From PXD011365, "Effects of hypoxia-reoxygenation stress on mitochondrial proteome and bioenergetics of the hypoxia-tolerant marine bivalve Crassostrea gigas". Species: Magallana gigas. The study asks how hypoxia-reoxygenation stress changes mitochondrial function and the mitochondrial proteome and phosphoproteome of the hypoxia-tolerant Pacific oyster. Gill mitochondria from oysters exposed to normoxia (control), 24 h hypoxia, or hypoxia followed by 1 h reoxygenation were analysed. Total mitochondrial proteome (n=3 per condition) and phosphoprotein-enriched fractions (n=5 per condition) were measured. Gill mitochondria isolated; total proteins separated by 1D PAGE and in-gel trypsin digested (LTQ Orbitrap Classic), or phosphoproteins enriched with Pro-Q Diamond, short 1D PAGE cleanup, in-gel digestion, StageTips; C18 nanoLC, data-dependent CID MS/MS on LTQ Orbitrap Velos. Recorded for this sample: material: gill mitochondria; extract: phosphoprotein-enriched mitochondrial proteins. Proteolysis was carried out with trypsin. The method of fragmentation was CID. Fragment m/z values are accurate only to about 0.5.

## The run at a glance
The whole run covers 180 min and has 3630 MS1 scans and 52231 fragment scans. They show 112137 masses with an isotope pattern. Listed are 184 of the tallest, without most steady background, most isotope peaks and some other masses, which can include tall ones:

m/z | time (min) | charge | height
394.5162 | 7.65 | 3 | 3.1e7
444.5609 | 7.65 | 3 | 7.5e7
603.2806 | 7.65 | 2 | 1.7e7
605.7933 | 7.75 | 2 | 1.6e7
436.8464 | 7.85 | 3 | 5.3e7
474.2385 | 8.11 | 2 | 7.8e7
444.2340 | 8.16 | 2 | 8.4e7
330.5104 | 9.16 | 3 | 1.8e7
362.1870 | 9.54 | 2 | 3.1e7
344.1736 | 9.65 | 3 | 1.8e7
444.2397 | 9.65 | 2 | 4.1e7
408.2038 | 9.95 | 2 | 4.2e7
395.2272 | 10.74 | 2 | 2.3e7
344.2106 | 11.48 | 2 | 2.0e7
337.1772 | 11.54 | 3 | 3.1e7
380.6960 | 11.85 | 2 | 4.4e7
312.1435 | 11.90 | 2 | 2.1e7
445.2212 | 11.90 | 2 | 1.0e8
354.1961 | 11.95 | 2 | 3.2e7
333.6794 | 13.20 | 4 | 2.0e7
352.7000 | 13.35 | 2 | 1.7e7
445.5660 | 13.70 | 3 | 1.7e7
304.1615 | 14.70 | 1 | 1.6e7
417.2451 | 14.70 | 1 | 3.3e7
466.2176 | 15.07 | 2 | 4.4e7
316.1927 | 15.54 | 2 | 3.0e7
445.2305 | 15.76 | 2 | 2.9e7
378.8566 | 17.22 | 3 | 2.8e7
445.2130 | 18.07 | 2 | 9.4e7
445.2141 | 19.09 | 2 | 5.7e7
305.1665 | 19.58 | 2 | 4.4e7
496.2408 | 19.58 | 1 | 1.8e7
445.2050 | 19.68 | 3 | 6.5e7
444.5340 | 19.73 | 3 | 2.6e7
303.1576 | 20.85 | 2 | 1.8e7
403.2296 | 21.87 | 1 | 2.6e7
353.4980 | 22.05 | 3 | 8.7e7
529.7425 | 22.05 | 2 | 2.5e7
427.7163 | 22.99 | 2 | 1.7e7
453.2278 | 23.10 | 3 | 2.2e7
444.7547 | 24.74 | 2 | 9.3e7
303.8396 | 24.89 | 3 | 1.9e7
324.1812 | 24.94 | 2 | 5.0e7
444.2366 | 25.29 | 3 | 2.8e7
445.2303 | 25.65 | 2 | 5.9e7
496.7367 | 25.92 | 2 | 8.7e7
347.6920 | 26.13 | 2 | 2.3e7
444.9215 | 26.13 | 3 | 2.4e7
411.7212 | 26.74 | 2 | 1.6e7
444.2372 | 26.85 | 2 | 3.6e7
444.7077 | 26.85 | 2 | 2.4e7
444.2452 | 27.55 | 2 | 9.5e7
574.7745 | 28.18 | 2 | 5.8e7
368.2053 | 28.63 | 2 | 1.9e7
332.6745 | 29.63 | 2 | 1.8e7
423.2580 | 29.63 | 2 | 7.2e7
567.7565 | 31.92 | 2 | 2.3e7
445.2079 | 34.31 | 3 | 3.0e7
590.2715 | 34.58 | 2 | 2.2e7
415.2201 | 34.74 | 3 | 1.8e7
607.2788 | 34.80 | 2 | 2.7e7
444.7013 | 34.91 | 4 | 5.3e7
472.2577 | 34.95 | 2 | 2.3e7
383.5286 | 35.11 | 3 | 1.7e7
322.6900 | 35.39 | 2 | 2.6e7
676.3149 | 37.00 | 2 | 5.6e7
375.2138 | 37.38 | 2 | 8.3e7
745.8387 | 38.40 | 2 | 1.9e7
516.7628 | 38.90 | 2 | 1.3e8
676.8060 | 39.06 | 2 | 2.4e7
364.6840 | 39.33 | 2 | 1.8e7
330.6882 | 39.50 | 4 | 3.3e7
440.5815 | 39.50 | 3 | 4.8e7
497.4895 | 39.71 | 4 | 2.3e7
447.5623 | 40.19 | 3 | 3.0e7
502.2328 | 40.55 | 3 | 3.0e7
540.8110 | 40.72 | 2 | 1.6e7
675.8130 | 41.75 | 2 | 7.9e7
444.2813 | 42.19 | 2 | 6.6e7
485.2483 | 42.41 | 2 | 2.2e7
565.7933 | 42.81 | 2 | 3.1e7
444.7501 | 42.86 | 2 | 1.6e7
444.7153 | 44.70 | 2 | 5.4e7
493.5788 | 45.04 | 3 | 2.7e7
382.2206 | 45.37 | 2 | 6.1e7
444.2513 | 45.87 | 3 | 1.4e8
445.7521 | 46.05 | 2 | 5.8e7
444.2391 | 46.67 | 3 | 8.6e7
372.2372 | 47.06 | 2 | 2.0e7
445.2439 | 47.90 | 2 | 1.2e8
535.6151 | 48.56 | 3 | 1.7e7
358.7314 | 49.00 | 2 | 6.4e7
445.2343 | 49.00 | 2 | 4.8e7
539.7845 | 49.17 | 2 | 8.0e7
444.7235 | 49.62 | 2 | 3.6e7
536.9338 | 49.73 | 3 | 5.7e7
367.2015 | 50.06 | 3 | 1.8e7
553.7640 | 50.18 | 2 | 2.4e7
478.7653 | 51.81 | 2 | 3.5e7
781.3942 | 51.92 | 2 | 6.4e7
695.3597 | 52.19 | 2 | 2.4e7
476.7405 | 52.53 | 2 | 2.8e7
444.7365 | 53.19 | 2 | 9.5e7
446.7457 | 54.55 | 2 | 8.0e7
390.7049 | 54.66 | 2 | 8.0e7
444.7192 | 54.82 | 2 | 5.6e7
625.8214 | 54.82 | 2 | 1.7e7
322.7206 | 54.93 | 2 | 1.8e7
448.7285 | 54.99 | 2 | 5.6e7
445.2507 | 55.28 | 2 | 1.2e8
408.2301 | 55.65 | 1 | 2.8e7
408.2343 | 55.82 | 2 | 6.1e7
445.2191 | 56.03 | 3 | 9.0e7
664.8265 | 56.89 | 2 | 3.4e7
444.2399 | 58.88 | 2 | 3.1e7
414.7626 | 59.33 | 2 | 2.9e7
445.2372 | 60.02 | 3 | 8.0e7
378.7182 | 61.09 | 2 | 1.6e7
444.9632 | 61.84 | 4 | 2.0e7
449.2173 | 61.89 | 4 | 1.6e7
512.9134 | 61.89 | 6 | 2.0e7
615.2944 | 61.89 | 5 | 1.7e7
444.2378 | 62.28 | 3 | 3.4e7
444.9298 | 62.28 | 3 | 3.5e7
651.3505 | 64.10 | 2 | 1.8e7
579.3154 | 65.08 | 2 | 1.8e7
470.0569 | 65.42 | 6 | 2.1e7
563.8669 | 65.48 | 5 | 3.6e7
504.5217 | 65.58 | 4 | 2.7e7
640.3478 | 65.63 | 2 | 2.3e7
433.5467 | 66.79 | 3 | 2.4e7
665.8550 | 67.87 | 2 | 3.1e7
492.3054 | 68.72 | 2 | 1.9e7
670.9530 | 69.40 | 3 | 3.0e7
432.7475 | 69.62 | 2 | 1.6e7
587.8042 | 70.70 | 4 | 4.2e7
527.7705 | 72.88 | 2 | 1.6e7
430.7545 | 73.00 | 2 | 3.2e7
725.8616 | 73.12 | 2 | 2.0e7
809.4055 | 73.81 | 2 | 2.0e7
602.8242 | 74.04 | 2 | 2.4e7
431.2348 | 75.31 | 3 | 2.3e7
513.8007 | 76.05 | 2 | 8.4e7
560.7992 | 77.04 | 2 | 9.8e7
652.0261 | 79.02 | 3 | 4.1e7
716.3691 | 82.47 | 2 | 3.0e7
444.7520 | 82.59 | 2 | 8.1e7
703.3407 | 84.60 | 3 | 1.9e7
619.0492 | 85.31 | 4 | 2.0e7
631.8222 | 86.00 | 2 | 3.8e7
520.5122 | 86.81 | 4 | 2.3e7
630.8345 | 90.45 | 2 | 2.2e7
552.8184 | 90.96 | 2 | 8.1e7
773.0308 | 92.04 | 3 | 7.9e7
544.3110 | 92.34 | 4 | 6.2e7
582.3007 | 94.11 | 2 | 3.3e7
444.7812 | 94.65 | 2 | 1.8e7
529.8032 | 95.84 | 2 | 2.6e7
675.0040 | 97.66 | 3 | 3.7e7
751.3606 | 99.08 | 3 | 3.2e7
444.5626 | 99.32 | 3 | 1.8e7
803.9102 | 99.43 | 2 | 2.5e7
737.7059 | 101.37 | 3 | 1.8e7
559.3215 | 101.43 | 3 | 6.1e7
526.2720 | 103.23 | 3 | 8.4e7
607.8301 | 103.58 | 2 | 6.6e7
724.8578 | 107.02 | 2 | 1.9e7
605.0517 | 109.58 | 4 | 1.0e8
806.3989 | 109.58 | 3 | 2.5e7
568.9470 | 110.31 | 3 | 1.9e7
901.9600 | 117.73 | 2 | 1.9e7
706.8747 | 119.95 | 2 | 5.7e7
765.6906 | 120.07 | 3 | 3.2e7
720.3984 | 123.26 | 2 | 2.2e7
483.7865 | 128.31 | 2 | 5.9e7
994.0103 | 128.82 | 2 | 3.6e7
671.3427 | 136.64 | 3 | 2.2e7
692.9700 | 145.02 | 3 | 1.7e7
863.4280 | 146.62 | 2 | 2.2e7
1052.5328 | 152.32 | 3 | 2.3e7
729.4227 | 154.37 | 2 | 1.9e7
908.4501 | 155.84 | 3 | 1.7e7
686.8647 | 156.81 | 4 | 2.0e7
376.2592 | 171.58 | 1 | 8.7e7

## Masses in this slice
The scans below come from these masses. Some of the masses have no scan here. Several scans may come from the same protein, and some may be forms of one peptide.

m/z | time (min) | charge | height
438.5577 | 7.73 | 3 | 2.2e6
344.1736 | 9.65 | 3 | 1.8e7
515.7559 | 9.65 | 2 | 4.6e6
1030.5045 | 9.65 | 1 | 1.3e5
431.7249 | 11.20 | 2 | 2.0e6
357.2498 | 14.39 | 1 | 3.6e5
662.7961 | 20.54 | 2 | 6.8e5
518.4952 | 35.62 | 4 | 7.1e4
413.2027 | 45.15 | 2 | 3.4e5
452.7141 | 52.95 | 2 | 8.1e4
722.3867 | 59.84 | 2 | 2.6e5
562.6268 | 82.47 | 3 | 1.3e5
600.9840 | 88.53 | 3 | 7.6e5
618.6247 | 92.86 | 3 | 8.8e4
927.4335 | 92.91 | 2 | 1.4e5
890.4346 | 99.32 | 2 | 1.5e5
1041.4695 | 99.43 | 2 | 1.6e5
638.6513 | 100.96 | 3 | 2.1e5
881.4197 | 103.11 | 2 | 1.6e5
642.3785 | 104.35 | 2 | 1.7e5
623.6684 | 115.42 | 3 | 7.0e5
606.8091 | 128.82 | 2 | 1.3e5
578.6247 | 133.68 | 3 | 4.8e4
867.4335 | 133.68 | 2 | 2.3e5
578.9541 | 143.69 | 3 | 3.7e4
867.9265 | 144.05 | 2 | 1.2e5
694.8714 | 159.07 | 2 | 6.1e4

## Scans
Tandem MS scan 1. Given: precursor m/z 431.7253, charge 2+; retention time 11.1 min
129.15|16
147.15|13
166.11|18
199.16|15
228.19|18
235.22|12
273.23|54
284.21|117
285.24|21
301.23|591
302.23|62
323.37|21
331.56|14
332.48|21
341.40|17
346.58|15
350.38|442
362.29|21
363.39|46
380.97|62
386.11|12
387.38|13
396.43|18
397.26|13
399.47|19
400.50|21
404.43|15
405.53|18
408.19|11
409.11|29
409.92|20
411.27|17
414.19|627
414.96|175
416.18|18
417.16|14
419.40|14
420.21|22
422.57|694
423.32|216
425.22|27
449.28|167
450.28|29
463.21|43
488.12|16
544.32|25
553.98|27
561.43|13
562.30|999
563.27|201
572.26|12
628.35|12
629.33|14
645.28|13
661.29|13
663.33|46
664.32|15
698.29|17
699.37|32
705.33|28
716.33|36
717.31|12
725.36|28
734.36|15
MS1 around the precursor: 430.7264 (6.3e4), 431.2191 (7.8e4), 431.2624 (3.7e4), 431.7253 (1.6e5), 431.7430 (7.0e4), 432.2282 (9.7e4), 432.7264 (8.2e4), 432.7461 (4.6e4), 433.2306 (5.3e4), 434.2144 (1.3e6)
ID: YHLSAGSK (prob. 99%)
Labelled peaks: 562.30 [y6], 422.57 [parent-H2O^2+], 414.19 [b3], 301.23 [b2], 350.38 [y7^2+], 563.27 [y6 iso1], 449.28 [y5], 716.33 [b7], 699.37 [y7], 450.28 [y5 iso1], 362.29 [y4], 717.31 [b7 iso1]

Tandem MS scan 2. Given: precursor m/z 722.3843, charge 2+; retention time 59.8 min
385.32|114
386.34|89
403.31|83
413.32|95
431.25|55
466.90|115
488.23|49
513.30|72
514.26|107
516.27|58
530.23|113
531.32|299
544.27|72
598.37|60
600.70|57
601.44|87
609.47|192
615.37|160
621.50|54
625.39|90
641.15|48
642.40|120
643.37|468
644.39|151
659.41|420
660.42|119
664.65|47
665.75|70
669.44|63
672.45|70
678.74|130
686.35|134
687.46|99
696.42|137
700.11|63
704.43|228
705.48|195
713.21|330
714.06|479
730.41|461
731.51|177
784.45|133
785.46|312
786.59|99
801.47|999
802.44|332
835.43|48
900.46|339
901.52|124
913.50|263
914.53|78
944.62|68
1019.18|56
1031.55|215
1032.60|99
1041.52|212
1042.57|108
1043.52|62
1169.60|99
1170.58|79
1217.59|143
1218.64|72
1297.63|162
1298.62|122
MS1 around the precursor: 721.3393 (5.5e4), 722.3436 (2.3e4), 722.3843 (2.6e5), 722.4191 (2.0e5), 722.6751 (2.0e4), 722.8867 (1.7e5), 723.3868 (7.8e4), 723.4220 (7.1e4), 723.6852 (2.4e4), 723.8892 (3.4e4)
ID: ILGEMVAAQQQQK (prob. 99%)
Labelled peaks: 801.47 [y7], 643.37 [b6], 730.41 [y6], 659.41 [y5], 900.46 [y8], 802.44 [y7 iso1], 713.21 [parent-H2O^2+], 785.46 [b8], 531.32 [y4], 913.50 [b9], 1031.55 [y9], 1041.52 [b10], 609.47 [y11^2+], 731.51 [y6 iso1], 1297.63 [b12], 615.37 [a6], 644.39 [b6 iso1], 1217.59 [y11], 696.42 [b7-H2O], 784.45 [y7-NH3], 901.52 [y8 iso1], 1298.62 [b12 iso1], 642.40 [y5-NH3], 660.42 [y5 iso1], 385.32 [a4 or y3-H2O], 1042.57 [b10 iso1], 514.26 [y4-NH3], 1169.60 [b11], 786.59 [b8 iso1], 1032.60 [y9 iso1], 413.32 [b4], 625.39 [b6-H2O], 403.31 [y3], 1170.58 [b11 iso1], 914.53 [b9 iso1], 513.30 [y4-H2O], 544.27 [b5], 1218.64 [y11 iso1]

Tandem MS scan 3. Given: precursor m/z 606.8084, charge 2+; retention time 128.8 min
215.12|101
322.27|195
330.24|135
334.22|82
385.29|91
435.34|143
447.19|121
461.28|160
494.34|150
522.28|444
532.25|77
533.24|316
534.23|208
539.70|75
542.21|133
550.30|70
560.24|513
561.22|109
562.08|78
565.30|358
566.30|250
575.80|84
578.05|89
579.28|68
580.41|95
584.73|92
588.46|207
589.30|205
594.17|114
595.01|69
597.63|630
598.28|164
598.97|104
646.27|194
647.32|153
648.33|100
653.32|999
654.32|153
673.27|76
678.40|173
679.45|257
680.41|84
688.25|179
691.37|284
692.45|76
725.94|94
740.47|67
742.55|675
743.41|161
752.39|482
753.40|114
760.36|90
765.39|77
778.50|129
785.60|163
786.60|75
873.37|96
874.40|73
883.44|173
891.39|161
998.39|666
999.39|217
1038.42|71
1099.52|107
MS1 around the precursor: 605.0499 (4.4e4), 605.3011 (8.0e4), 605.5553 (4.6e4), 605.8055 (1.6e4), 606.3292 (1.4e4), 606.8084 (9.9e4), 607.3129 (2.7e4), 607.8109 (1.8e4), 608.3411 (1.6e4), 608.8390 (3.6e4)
ID: ITDMVMSLFR (prob. 99%)
Labelled peaks: 653.32 [y5], 998.39 [y8], 597.63 [parent-H2O^2+], 560.24 [b5], 752.39 [y6], 522.28 [y4], 691.37 [b6], 999.39 [y8 iso1], 322.27 [y2], 883.44 [y7], 891.39 [b8], 461.28 [b4], 654.32 [y5 iso1], 435.34 [y3], 330.24 [b3], 542.21 [b5-H2O], 753.40 [y6 iso1], 561.22 [b5 iso1], 1099.52 [y9], 215.12 [b2], 873.37 [b8-H2O], 760.36 [b7-H2O], 532.25 [a5], 692.45 [b6 iso1], 673.27 [b6-H2O], 1038.42 [b9], 550.30 [y9^2+]

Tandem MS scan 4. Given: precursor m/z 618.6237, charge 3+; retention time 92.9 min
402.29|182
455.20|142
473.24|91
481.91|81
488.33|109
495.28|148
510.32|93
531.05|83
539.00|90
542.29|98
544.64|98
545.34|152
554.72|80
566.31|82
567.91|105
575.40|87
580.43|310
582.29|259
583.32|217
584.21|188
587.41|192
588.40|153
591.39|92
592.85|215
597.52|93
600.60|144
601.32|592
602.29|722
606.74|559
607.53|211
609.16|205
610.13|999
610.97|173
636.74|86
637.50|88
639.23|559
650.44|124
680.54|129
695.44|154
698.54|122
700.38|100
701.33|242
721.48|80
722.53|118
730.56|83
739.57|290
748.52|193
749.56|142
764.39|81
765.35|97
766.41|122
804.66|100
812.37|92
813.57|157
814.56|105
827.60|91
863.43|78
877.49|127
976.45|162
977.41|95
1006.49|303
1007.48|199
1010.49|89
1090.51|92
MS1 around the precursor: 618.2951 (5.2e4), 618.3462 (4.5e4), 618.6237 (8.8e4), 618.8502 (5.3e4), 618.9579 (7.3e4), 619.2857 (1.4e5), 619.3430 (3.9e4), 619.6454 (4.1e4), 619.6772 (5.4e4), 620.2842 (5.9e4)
ID: DIEQDYAGPVALSTSC(+57.02)K (prob. 99%)
Labelled peaks: 601.32 [b5], 580.43 [b11^2+], 582.29 [y5], 813.57 [y15^2+], 695.44 [y6], 495.28 [y4], 680.54 [b13^2+], 766.41 [y7], 510.32 [y10^2+], 1090.51 [y11], 481.91 [y9^2+], 764.39 [b6]

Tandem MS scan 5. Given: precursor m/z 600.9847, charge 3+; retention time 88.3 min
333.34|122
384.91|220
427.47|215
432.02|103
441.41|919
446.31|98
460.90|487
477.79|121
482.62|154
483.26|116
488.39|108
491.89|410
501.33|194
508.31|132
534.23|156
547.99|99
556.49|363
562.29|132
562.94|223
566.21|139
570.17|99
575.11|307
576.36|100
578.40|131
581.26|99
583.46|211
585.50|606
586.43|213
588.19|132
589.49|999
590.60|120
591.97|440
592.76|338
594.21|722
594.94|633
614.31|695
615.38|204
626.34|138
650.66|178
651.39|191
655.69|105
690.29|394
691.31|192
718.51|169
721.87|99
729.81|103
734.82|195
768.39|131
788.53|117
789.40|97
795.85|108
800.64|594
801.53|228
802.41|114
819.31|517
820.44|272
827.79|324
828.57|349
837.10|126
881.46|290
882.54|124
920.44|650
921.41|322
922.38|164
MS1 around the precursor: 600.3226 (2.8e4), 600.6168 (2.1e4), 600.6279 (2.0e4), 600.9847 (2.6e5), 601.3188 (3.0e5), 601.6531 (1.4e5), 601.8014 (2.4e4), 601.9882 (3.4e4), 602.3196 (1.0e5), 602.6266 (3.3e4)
ID: KKEDIPGLTEDELWK (prob. 99%)
Labelled peaks: 441.41 [b8^2+], 594.21 [y10^2+], 614.31 [b5], 920.44 [y7], 819.31 [y6], 460.90 [y7^2+], 491.89 [b9^2+], 690.29 [y5], 556.49 [b10^2+], 827.79 [b14^2+], 921.41 [y7 iso1], 881.46 [b8], 820.44 [y6 iso1], 384.91 [b7^2+], 615.38 [b5 iso1], 734.82 [b13^2+], 691.31 [y5 iso1], 768.39 [b7], 837.10 [y14^2+], 882.54 [b8 iso1], 446.31 [y3]

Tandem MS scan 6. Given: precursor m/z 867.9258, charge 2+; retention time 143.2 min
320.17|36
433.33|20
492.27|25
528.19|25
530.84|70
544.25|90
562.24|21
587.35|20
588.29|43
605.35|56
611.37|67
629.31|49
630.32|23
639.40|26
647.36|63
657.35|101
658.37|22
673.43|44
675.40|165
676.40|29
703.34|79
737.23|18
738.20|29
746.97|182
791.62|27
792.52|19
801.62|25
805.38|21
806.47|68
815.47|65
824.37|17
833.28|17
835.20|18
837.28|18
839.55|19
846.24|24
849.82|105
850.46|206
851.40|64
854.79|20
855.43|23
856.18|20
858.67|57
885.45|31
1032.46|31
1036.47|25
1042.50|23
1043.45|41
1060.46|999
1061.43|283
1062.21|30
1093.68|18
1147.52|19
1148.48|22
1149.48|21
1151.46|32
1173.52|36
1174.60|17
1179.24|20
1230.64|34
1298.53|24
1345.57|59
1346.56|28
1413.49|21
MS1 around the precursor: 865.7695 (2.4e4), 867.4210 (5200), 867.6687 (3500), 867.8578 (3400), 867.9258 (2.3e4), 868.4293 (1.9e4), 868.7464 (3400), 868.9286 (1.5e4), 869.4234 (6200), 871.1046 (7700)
ID: ELFN(+0.98)GIPIFDQNGNR (prob. 98%)
Labelled peaks: 1060.46 [y9], 1061.43 [y9 iso1], 850.46 [y7], 746.97 [y13^2+], 675.40 [b6], 657.35 [b6-H2O], 544.25 [b5-H2O], 703.34 [y6], 530.84 [y9^2+], 851.40 [y7 iso1], 647.36 [a6], 1345.57 [y12], 673.43 [y12^2+], 588.29 [y5], 1043.45 [y9-NH3], 1173.52 [y10], 1230.64 [y11], 1032.46 [b9], 885.45 [b8], 676.40 [b6 iso1], 1346.56 [y12 iso1], 1042.50 [y9-H2O], 562.24 [b5], 587.35 [y10^2+], 1147.52 [b10], 1174.60 [y10 iso1]

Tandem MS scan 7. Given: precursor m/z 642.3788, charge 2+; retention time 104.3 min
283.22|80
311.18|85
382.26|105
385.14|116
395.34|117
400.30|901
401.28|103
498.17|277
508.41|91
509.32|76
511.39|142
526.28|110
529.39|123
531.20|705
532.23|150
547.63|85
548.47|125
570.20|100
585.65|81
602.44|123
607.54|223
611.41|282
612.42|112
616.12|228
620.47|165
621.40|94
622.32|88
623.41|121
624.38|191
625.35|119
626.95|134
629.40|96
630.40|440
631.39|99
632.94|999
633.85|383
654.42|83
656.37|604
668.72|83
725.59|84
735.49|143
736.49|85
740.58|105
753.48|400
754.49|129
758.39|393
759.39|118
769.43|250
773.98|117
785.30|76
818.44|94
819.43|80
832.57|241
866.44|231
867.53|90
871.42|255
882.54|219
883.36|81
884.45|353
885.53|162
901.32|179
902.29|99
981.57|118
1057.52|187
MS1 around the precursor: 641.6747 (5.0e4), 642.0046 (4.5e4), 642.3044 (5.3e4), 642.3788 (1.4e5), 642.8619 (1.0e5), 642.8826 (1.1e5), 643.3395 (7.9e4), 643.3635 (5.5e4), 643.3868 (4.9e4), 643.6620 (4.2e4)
ID: LLSVLQVMPQR (prob. 99%)
Labelled peaks: 632.94 [parent-H2O^2+], 400.30 [y3], 531.20 [y4], 630.40 [y5], 753.48 [b7], 758.39 [y6], 884.45 [b8], 871.42 [y7], 866.44 [b8-H2O], 1057.52 [y9], 885.53 [b8 iso1], 532.23 [y4 iso1], 735.49 [b7-H2O], 754.49 [b7 iso1], 529.39 [y9^2+], 759.39 [y6 iso1], 981.57 [b9], 526.28 [b5], 401.28 [y3 iso1], 631.39 [y5 iso1], 508.41 [b5-H2O], 867.53 [b8-H2O iso1], 736.49 [b7-H2O iso1], 654.42 [b6]

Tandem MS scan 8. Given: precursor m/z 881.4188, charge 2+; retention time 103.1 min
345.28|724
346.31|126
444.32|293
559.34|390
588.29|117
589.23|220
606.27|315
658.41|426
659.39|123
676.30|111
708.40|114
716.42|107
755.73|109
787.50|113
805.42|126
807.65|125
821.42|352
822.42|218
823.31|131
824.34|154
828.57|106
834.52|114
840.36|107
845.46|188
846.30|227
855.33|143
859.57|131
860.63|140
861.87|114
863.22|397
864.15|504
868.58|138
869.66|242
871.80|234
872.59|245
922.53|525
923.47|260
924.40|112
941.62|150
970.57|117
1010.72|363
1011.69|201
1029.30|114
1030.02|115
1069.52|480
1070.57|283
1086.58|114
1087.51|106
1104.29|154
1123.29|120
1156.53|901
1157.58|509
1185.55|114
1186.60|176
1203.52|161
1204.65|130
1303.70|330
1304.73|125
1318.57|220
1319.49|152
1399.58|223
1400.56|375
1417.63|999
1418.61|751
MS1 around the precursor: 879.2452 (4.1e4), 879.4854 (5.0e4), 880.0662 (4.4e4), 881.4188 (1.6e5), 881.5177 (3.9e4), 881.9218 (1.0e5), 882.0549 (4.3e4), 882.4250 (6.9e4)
ID: NTENFSFTYVDVPTK (prob. 99%)
Labelled peaks: 1417.63 [y12 or b12], 1156.53 [y10], 345.28 [y3], 922.53 [y8], 1157.58 [y10 iso1], 1069.52 [y9], 658.41 [y6], 559.34 [y5], 821.42 [y7], 1303.70 [y11], 606.27 [b5], 444.32 [y4], 1070.57 [y9 iso1], 923.47 [y8 iso1], 872.59 [parent-H2O^2+], 589.23 [b5-NH3], 1318.57 [b11], 1186.60 [b10-NH3], 1203.52 [b10], 824.34 [y14^2+], 1319.49 [b11 iso1], 1204.65 [b10 iso1], 1304.73 [y11 iso1], 659.39 [y6 iso1], 588.29 [b5-H2O], 1086.58 [b9-H2O], 1185.55 [b10-H2O], 676.30 [b6-NH3], 840.36 [b7]

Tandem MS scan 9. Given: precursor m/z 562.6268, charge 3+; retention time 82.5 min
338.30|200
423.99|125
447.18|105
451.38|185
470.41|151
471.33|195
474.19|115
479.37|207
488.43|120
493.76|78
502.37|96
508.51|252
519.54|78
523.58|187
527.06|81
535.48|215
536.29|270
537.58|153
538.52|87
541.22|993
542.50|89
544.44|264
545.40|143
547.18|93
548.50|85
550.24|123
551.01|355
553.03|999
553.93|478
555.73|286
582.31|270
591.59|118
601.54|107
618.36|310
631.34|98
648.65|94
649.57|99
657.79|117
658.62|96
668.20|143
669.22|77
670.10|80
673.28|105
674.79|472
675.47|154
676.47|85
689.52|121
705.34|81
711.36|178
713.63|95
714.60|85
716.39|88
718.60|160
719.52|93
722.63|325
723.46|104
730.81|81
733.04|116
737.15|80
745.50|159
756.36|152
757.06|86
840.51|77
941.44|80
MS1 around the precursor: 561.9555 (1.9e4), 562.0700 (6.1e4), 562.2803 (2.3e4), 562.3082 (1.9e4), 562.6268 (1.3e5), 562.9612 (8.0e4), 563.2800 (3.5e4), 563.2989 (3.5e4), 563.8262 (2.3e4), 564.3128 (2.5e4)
ID: NHIVAPITEEMIYR (prob. 99%)
Labelled peaks: 553.03 [b10^2+], 674.79 [b12^2+], 618.36 [b11^2+], 582.31 [y4], 535.48 [b5], 338.30 [y2], 471.33 [y7^2+], 451.38 [y3], 711.36 [y5], 745.50 [b7], 423.99 [b8^2+], 488.43 [b9^2+], 941.44 [y7], 840.51 [y6]

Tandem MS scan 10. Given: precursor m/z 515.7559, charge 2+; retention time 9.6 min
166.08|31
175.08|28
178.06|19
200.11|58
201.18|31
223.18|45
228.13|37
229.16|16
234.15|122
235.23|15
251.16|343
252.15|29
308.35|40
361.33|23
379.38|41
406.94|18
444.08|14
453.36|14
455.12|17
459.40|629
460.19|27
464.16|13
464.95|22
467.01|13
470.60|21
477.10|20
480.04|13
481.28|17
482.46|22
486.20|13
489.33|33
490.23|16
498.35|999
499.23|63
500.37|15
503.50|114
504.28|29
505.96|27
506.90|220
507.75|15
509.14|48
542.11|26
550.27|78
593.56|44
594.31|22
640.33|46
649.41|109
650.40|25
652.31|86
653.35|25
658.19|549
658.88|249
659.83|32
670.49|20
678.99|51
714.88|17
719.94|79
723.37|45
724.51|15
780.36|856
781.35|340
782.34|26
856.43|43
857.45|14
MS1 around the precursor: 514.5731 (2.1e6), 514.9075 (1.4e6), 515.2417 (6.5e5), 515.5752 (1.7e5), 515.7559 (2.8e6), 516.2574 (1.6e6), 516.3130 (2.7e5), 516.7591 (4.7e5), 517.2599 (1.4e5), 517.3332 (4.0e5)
ID: IHGAYQADR (prob. 99%)
Labelled peaks: 780.36 [y7], 459.40 [y8^2+], 251.16 [b2], 781.35 [y7 iso1], 506.90 [parent-H2O^2+], 234.15 [b2-NH3], 652.31 [y5], 223.18 [a2], 856.43 [b8], 379.38 [b4], 489.33 [y4], 175.08 [y1], 857.45 [b8 iso1]

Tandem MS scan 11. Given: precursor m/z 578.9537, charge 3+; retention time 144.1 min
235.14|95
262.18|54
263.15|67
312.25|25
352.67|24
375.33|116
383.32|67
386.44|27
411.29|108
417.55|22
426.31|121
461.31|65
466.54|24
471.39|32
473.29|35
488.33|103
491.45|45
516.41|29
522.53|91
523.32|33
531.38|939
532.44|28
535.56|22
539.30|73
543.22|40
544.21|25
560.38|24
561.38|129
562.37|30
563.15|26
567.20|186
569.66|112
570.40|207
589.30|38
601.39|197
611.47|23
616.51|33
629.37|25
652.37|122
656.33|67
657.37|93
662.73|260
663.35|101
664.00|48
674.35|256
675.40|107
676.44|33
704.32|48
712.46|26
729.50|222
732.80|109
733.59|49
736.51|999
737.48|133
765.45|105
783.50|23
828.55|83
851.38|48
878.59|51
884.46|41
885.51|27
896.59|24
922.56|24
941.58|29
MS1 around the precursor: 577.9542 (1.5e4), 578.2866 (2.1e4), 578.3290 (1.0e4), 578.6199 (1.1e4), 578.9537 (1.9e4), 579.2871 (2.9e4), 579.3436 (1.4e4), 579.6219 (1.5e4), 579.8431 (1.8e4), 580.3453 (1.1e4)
ID: ELFNGIPIFDQN(+0.98)GNR (prob. 80%); ELFNGIPIFDQNGN(+0.98)R (prob. 15%)
Labelled peaks, assuming the first: 531.38 [y9^2+], 674.35 [b6], 561.38 [b5], 426.31 [y7^2+], 675.40 [b6 iso1], 657.37 [b6-NH3], 656.33 [b6-H2O], 461.31 [y4], 704.32 [y6], 851.38 [y7], 884.46 [b8], 543.22 [b5-H2O], 589.30 [y5], 616.51 [y11^2+], 562.37 [b5 iso1], 885.51 [b8 iso1]

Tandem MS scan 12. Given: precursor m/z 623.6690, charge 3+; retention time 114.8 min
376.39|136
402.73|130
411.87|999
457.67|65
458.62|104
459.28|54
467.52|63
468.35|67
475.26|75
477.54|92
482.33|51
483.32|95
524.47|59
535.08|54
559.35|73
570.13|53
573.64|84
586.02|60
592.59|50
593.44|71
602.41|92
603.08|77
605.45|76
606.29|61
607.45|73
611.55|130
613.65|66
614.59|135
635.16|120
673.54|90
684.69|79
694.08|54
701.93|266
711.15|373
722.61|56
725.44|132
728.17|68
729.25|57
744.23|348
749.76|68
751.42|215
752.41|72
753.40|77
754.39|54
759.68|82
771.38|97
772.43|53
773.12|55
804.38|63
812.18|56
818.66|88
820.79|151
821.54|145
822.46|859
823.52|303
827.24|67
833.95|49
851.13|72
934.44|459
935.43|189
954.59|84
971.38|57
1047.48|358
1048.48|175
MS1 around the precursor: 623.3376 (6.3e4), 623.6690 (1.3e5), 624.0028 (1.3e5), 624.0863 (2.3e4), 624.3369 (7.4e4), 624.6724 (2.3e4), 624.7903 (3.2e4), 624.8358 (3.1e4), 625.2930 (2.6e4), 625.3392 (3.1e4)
ID: C(+57.02)LLNLGTYLVGYDVLR (prob. 30%); KSEALGPHN(+0.98)LFSLIGER (prob. 25%); KSEALGPHNLFSLIGER(+0.98) (prob. 15%)
Labelled peaks, assuming the first: 934.44 [y8], 821.54 [y7], 483.32 [b4-H2O], 804.38 [y7-NH3]

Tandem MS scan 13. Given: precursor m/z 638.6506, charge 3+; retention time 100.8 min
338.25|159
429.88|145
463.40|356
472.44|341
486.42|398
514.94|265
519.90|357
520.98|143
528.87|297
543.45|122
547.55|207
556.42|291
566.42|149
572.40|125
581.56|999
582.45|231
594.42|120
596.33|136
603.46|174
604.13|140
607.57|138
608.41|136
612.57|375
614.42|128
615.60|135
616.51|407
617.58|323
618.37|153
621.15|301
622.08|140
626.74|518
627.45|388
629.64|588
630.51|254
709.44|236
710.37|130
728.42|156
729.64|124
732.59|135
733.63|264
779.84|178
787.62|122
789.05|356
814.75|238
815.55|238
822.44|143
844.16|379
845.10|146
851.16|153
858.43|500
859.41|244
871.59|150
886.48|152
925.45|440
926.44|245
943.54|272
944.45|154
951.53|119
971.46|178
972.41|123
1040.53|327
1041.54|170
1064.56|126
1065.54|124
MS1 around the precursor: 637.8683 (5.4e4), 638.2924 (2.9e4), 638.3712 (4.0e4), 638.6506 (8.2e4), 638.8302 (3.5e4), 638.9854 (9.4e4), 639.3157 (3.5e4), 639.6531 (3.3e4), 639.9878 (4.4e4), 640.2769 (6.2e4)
ID: YDHDTIILGGTNYLYR (prob. 99%)
Labelled peaks: 858.43 [b7], 486.42 [b8^2+], 789.05 [b14^2+], 472.44 [y8^2+], 528.87 [y9^2+], 943.54 [y8], 514.94 [b9^2+], 859.41 [b7 iso1], 971.46 [b8], 338.25 [y2], 728.42 [y5], 944.45 [y8 iso1], 886.48 [y7], 429.88 [b7^2+], 596.33 [y4-H2O], 732.59 [b13^2+], 614.42 [y4], 972.41 [b8 iso1], 543.45 [b10^2+]

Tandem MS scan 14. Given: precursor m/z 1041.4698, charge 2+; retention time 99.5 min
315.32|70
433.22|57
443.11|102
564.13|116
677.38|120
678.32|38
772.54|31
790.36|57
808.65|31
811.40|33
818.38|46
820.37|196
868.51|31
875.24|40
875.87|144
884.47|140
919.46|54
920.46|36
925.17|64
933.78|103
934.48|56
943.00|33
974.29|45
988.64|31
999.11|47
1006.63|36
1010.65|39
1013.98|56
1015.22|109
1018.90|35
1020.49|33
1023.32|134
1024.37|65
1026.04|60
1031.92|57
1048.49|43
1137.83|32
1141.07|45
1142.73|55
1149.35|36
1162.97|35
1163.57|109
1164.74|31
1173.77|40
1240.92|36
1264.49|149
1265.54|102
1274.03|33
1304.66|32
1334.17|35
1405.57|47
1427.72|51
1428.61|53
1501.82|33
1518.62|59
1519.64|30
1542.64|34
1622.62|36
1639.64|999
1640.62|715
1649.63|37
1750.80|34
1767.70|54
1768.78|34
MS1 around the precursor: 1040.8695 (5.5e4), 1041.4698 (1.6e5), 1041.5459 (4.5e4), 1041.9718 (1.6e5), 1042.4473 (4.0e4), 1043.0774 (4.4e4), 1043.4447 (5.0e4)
ID: SQVQPDYTDEELLMEER (prob. 99%)
Labelled peaks: 1639.64 [y13], 1640.62 [y13 iso1], 820.37 [y13^2+], 1264.49 [y10], 875.87 [y14-H2O^2+ or y14-NH3^2+], 884.47 [y14^2+], 677.38 [y5], 564.13 [y4], 1163.57 [y9 or b10], 933.78 [y15^2+], 443.11 [b4], 1265.54 [y10 iso1], 315.32 [b3], 1518.62 [b13], 433.22 [y3], 1767.70 [y14], 1428.61 [y11 iso1], 1427.72 [y11], 1405.57 [b12], 818.38 [b7], 1048.49 [y8], 678.32 [y5 iso1], 1649.63 [b14], 1622.62 [y13-NH3], 1768.78 [y14 iso1], 1542.64 [y12], 1519.64 [b13 iso1]

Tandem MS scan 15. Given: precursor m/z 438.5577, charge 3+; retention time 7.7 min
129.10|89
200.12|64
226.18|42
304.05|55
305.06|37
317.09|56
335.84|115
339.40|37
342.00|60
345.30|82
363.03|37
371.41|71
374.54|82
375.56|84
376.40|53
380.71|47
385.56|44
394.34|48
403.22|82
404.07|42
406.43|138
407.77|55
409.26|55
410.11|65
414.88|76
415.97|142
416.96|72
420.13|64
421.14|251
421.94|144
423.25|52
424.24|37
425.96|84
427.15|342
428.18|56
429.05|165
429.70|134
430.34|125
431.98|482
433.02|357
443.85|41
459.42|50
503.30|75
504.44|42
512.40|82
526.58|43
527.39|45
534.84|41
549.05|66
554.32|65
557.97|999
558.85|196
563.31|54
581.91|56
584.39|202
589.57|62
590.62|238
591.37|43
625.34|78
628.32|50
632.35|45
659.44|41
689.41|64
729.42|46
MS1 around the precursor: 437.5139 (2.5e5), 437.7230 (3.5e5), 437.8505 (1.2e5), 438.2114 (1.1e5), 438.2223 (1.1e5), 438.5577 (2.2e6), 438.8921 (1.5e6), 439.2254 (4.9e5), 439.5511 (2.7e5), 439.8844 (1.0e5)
ID: KPQAEAGEQEVK (prob. 90%)
Labelled peaks: 584.39 [b11^2+ or y11-H2O^2+], 406.43 [b8^2+], 129.10 [y1-H2O], 345.30 [y6^2+], 625.34 [b6], 503.30 [y4], 554.32 [b5], 689.41 [y6], 632.35 [y5], 226.18 [b2]

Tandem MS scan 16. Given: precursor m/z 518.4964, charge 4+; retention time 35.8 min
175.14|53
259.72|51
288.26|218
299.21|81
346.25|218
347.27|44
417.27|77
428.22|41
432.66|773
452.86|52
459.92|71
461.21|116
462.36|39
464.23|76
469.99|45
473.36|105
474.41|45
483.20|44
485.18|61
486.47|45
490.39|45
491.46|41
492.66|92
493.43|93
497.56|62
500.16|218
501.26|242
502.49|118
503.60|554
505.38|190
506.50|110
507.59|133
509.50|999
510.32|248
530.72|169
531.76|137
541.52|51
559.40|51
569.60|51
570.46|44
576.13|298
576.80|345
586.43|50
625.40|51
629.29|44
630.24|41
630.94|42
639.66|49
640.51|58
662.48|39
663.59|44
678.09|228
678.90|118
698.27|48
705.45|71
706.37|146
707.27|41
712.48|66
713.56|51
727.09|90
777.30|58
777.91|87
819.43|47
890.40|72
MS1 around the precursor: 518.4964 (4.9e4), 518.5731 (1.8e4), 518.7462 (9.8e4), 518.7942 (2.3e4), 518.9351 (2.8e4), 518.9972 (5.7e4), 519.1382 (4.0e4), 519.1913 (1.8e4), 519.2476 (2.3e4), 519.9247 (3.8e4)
ID: YYHLVKPHDSDPTGDGNR (prob. 99%)
Labelled peaks: 576.13 [b15^3+], 501.26 [y5-NH3], 500.16 [y5-H2O], 346.25 [y3], 461.21 [y4], 727.09 [b12^2+], 299.21 [a2], 464.23 [b3], 175.14 [y1], 462.36 [y4 iso1]

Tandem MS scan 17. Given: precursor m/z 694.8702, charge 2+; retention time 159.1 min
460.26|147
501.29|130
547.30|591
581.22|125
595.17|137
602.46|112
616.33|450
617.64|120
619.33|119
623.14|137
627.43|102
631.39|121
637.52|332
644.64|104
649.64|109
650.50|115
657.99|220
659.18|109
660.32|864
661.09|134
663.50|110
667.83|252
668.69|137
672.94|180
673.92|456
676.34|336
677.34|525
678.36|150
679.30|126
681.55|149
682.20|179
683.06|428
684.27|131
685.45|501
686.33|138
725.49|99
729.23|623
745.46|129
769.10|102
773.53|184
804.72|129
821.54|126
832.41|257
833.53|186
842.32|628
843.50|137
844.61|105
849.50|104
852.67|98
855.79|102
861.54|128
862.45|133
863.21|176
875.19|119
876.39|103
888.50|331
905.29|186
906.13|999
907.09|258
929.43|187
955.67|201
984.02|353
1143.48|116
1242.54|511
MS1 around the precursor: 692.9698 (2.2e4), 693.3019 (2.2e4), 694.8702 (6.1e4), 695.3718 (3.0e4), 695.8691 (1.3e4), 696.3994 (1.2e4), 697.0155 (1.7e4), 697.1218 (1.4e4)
ID: (-17.03)-QFLEDIISDVVK (prob. 99%)
Labelled peaks: 660.32 [y6], 842.32 [b7], 729.23 [b6], 547.30 [y5], 1242.54 [b11], 685.45 [parent-H2O^2+], 616.33 [b5], 888.50 [y8], 929.43 [b8], 773.53 [y7], 460.26 [y4], 843.50 [b7 iso1], 501.29 [b4], 1143.48 [b10]

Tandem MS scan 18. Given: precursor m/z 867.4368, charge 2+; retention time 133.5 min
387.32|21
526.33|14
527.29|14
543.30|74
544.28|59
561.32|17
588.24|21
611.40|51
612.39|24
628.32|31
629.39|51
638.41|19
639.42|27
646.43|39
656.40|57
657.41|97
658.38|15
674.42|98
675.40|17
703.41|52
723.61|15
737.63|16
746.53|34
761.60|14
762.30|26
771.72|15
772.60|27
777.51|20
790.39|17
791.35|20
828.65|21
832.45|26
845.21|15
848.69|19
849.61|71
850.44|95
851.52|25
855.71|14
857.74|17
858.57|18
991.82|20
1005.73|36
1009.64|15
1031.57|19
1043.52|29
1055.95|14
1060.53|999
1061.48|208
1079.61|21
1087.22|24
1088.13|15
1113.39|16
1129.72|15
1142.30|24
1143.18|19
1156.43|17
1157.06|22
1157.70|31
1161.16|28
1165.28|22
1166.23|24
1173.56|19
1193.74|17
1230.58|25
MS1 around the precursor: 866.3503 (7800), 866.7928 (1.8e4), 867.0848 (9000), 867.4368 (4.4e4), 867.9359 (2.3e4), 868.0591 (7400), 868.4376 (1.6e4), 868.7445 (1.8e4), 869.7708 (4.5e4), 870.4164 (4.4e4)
Relative to scan 6, the neutral mass is about 0.98 Da lighter. Shared peaks include that scan's y5, y6, y7, y9, y11 and y13^2+.
ID: ELFNGIPIFDQNGNR (prob. 99%)
Labelled peaks: 1060.53 [y9], 1061.48 [y9 iso1], 674.42 [b6], 657.41 [b6-NH3], 850.44 [y7], 543.30 [b5-H2O], 656.40 [b6-H2O], 703.41 [y6], 646.43 [a6], 746.53 [y13^2+], 1043.52 [y9-NH3], 832.45 [y7-H2O], 1230.58 [y11], 851.52 [y7 iso1], 588.24 [y5], 675.40 [b6 iso1], 658.38 [b6-NH3 iso1]

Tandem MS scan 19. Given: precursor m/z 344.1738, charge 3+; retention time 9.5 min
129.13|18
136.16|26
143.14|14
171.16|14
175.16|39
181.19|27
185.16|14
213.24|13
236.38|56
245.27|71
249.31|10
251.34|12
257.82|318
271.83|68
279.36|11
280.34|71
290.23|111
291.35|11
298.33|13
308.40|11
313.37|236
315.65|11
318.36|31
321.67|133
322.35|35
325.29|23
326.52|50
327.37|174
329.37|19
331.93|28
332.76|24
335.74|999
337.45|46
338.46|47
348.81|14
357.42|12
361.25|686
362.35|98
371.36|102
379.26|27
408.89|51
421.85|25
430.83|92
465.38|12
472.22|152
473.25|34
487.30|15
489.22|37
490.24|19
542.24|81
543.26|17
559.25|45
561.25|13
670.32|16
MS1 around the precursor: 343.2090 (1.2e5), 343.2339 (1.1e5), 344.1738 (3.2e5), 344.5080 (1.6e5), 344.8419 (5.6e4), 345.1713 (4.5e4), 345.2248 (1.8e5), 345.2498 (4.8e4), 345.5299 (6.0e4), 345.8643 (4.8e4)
The same neutral mass as scan 10, at another charge and at about the same time. Recurring here: scan 10's b4, y1 and y4.
ID: IHGAYQADR (prob. 99%)
Labelled peaks: 335.74 [b6^2+], 361.25 [y3], 472.22 [y4-NH3], 290.23 [y2], 371.36 [b7^2+], 542.24 [b5], 280.34 [a3], 245.27 [y4^2+], 271.83 [b5^2+], 175.16 [y1], 489.22 [y4], 473.25 [y4-NH3 iso1], 379.26 [b4], 136.16 [imm Y], 543.26 [b5 iso1]

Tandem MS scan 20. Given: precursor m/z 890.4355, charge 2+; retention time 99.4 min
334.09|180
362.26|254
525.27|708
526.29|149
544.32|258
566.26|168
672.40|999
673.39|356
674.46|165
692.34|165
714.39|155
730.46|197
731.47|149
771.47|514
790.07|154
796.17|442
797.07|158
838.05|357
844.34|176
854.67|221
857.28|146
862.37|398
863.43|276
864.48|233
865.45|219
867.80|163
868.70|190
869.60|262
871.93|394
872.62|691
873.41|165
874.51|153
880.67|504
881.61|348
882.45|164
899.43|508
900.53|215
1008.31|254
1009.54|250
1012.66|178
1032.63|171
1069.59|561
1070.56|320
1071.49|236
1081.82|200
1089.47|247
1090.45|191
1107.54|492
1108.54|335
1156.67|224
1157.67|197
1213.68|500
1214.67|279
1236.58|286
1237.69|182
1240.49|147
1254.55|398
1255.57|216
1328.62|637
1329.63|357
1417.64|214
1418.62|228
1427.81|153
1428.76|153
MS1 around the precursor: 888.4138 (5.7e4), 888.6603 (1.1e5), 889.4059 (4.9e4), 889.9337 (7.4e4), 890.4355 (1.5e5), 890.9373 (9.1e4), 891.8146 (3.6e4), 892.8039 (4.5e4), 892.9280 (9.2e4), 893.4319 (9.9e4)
ID: STYVDGSGIQVFYTNK with an M+1 precursor (prob. 99%)
Labelled peaks: 672.40 [y5], 525.27 [y4], 1328.62 [y12], 1069.59 [y9], 771.47 [y6], 899.43 [y7], 880.67 [parent-H2O^2+], 1213.68 [y11], 1107.54 [b11], 796.17 [y14^2+], 862.37 [b9-H2O], 1254.55 [b12], 1329.63 [y12 iso1], 673.39 [y5 iso1], 1108.54 [b11 iso1], 1070.56 [y9 iso1], 1236.58 [b12-H2O], 1214.67 [y11 iso1], 863.43 [b9-H2O iso1], 362.26 [y3], 1089.47 [b11-H2O], 1418.62 [b13 iso1], 1156.67 [y10], 1255.57 [b12 iso1], 900.53 [y7 iso1], 1417.64 [b13], 1157.67 [y10 iso1], 1090.45 [b11-H2O iso1], 1237.69 [b12-H2O iso1], 334.09 [b3-H2O], 1012.66 [y8], 566.26 [b5], 692.34 [b7-H2O], 714.39 [y13^2+], 1427.81 [y13], 1428.76 [y13 iso1], 526.29 [y4 iso1]

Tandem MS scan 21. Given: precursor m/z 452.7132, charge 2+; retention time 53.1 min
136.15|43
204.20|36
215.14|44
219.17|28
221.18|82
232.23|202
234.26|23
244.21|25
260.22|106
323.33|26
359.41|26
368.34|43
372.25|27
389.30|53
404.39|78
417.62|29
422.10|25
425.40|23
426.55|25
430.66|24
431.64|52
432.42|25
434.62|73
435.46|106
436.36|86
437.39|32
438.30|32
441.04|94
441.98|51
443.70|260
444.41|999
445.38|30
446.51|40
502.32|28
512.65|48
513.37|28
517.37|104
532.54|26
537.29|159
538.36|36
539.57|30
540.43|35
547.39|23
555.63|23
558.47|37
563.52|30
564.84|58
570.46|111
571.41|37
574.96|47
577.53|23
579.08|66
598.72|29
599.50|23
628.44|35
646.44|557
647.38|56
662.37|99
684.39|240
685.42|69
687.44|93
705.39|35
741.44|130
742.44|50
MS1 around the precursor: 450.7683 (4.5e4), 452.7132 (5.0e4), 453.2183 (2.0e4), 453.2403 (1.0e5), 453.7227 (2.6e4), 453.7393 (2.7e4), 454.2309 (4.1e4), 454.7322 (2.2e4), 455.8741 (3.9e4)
ID: YGFTAMSK (prob. 70%)
Labelled peaks: 443.70 [parent-H2O^2+], 684.39 [y6], 537.29 [y5], 741.44 [y7], 260.22 [y5-H2O^2+], 221.18 [b2], 685.42 [y6 iso1], 742.44 [y7 iso1], 368.34 [b3], 538.36 [y5 iso1], 540.43 [b5], 234.26 [y2]

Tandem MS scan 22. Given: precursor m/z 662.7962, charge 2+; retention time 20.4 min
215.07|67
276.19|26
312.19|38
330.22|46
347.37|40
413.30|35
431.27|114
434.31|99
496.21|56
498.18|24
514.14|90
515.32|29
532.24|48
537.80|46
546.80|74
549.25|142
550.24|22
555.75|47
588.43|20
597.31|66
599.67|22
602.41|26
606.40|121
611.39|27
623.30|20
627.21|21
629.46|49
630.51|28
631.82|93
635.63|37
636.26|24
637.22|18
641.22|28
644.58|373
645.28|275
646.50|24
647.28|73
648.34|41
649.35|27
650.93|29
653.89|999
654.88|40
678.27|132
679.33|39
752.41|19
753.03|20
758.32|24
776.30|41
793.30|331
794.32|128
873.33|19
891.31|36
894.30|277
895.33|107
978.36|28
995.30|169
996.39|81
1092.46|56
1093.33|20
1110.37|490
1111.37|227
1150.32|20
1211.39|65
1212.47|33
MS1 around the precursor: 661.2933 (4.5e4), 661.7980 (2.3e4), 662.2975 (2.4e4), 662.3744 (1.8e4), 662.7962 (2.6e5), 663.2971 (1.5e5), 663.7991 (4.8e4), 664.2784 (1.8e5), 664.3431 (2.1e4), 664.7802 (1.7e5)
ID: ITDTTDEDSATR (prob. 99%)
Labelled peaks: 653.89 [parent-H2O^2+], 1110.37 [y10], 793.30 [y7], 894.30 [y8], 1111.37 [y10 iso1], 995.30 [y9], 549.25 [y5], 678.27 [y6], 794.32 [y7 iso1], 606.40 [y11^2+], 431.27 [b4], 895.33 [y8 iso1], 434.31 [y4], 514.14 [b5-H2O], 996.39 [y9 iso1], 647.28 [b6], 215.07 [b2], 1211.39 [y11], 1092.46 [y10-H2O], 555.75 [y10^2+], 648.34 [b6 iso1], 679.33 [y6 iso1], 312.19 [b3-H2O], 891.31 [b8], 413.30 [b4-H2O], 1212.47 [y11 iso1], 515.32 [b5-H2O iso1], 276.19 [y2], 498.18 [y9^2+], 758.32 [b7-H2O], 550.24 [y5 iso1], 1150.32 [b11], 873.33 [b8-H2O]

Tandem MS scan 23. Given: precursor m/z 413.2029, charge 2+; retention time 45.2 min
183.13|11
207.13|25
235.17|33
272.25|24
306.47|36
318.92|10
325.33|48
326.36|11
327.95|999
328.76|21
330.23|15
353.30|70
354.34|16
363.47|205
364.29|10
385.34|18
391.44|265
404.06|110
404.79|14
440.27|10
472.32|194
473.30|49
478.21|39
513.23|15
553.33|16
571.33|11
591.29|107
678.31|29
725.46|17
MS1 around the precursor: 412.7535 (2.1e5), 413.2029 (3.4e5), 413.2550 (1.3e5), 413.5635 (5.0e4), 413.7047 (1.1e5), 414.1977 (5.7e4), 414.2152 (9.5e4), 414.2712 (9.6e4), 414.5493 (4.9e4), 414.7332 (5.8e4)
ID: FSLSEDK (prob. 98%)
Labelled peaks: 404.06 [parent-H2O^2+], 591.29 [y5], 478.21 [y4], 235.17 [b2], 678.31 [y6], 207.13 [a2]

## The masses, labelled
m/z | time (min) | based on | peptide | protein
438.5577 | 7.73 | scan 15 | KPQAEAGEQEVK | Neurobeachin (K1QET6)
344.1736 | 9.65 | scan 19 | IHGAYQADR | ATP synthase subunit f, mitochondrial (A0A8W8NDX9)
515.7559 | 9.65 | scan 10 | IHGAYQADR | ATP synthase subunit f, mitochondrial (A0A8W8NDX9)
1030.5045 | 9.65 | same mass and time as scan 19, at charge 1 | IHGAYQADR | ATP synthase subunit f, mitochondrial (A0A8W8NDX9)
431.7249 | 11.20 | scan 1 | YHLSAGSK | ATP synthase subunit f, mitochondrial (A0A8W8NDX9)
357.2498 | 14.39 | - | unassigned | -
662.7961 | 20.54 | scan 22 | ITDTTDEDSATR | Neurobeachin (K1QET6)
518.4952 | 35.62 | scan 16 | YYHLVKPHDSDPTGDGNR | Plexin-A2 (A0A8W8LSA4)
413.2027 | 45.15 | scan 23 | FSLSEDK | Plexin-A2 (A0A8W8LSA4)
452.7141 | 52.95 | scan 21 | YGFTAMSK (uncertain) | Plexin-A2 (A0A8W8LSA4), if the peptide is right
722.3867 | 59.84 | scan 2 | ILGEMVAAQQQQK | 28S ribosomal protein S18c, mitochondrial (A0A8W8IPR2)
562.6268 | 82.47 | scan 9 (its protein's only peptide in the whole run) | NHIVAPITEEMIYR | CAAX prenyl protease 2 (A0A8W8HTW6) (rests on one peptide)
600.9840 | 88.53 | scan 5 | KKEDIPGLTEDELWK | Sidoreflexin (A0A8W8IXI8)
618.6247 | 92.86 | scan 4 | DIEQDYAGPVALSTSC(+57.02)K | Neurobeachin (K1QET6)
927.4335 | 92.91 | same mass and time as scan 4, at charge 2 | DIEQDYAGPVALSTSC(+57.02)K | Neurobeachin (K1QET6)
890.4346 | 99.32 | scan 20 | STYVDGSGIQVFYTNK with an M+1 precursor | DBH-like monooxygenase protein 1 (A0A8W8LKT8)
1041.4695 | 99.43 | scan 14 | SQVQPDYTDEELLMEER | Neurobeachin (K1QET6)
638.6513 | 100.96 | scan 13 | YDHDTIILGGTNYLYR | Plexin-A2 (A0A8W8LSA4)
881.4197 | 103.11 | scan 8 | NTENFSFTYVDVPTK | Plexin-A2 (A0A8W8LSA4)
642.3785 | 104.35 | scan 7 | LLSVLQVMPQR | Neurobeachin (K1QET6)
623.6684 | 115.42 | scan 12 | C(+57.02)LLNLGTYLVGYDVLR (only a guess) | -
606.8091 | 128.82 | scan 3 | ITDMVMSLFR | Neurobeachin (K1QET6)
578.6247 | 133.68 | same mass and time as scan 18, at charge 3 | ELFNGIPIFDQNGNR | Sidoreflexin (A0A8W8IXI8)
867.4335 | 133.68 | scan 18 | ELFNGIPIFDQNGNR | Sidoreflexin (A0A8W8IXI8)
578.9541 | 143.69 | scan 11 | ELFNGIPIFDQN(+0.98)GNR (site uncertain) | Sidoreflexin (A0A8W8IXI8)
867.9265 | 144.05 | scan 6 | ELFN(+0.98)GIPIFDQNGNR | Sidoreflexin (A0A8W8IXI8)
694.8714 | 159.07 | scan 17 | (-17.03)-QFLEDIISDVVK | Neurobeachin (K1QET6)

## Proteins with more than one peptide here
- Scans 1, 10 and 19: 2 peptides of ATP synthase subunit f, mitochondrial (A0A8W8NDX9, Magallana gigas). These scans cover residues 21-29 and 75-82 of its 114 residues.
- Scans 3, 4, 7, 14, 15, 17 and 22: 7 peptides of Neurobeachin (CGI_10022557, K1QET6, Magallana gigas). These scans cover residues 199-209, 899-908, 1032-1043, 1049-1060, 1562-1573 and 2045-2078 of its 2165 residues.
- Scans 5, 6, 11 and 18: 2 peptides of Sidoreflexin (A0A8W8IXI8, Magallana gigas). These scans cover residues 77-91 and 221-235 of its 343 residues.
- Scans 8, 13, 16 and 23: 4 peptides of Plexin-A2 (A0A8W8LSA4, Magallana gigas). These scans cover residues 46-61, 205-219, 1427-1433 and 1633-1650 of its 1878 residues. Scan 21 may belong here too.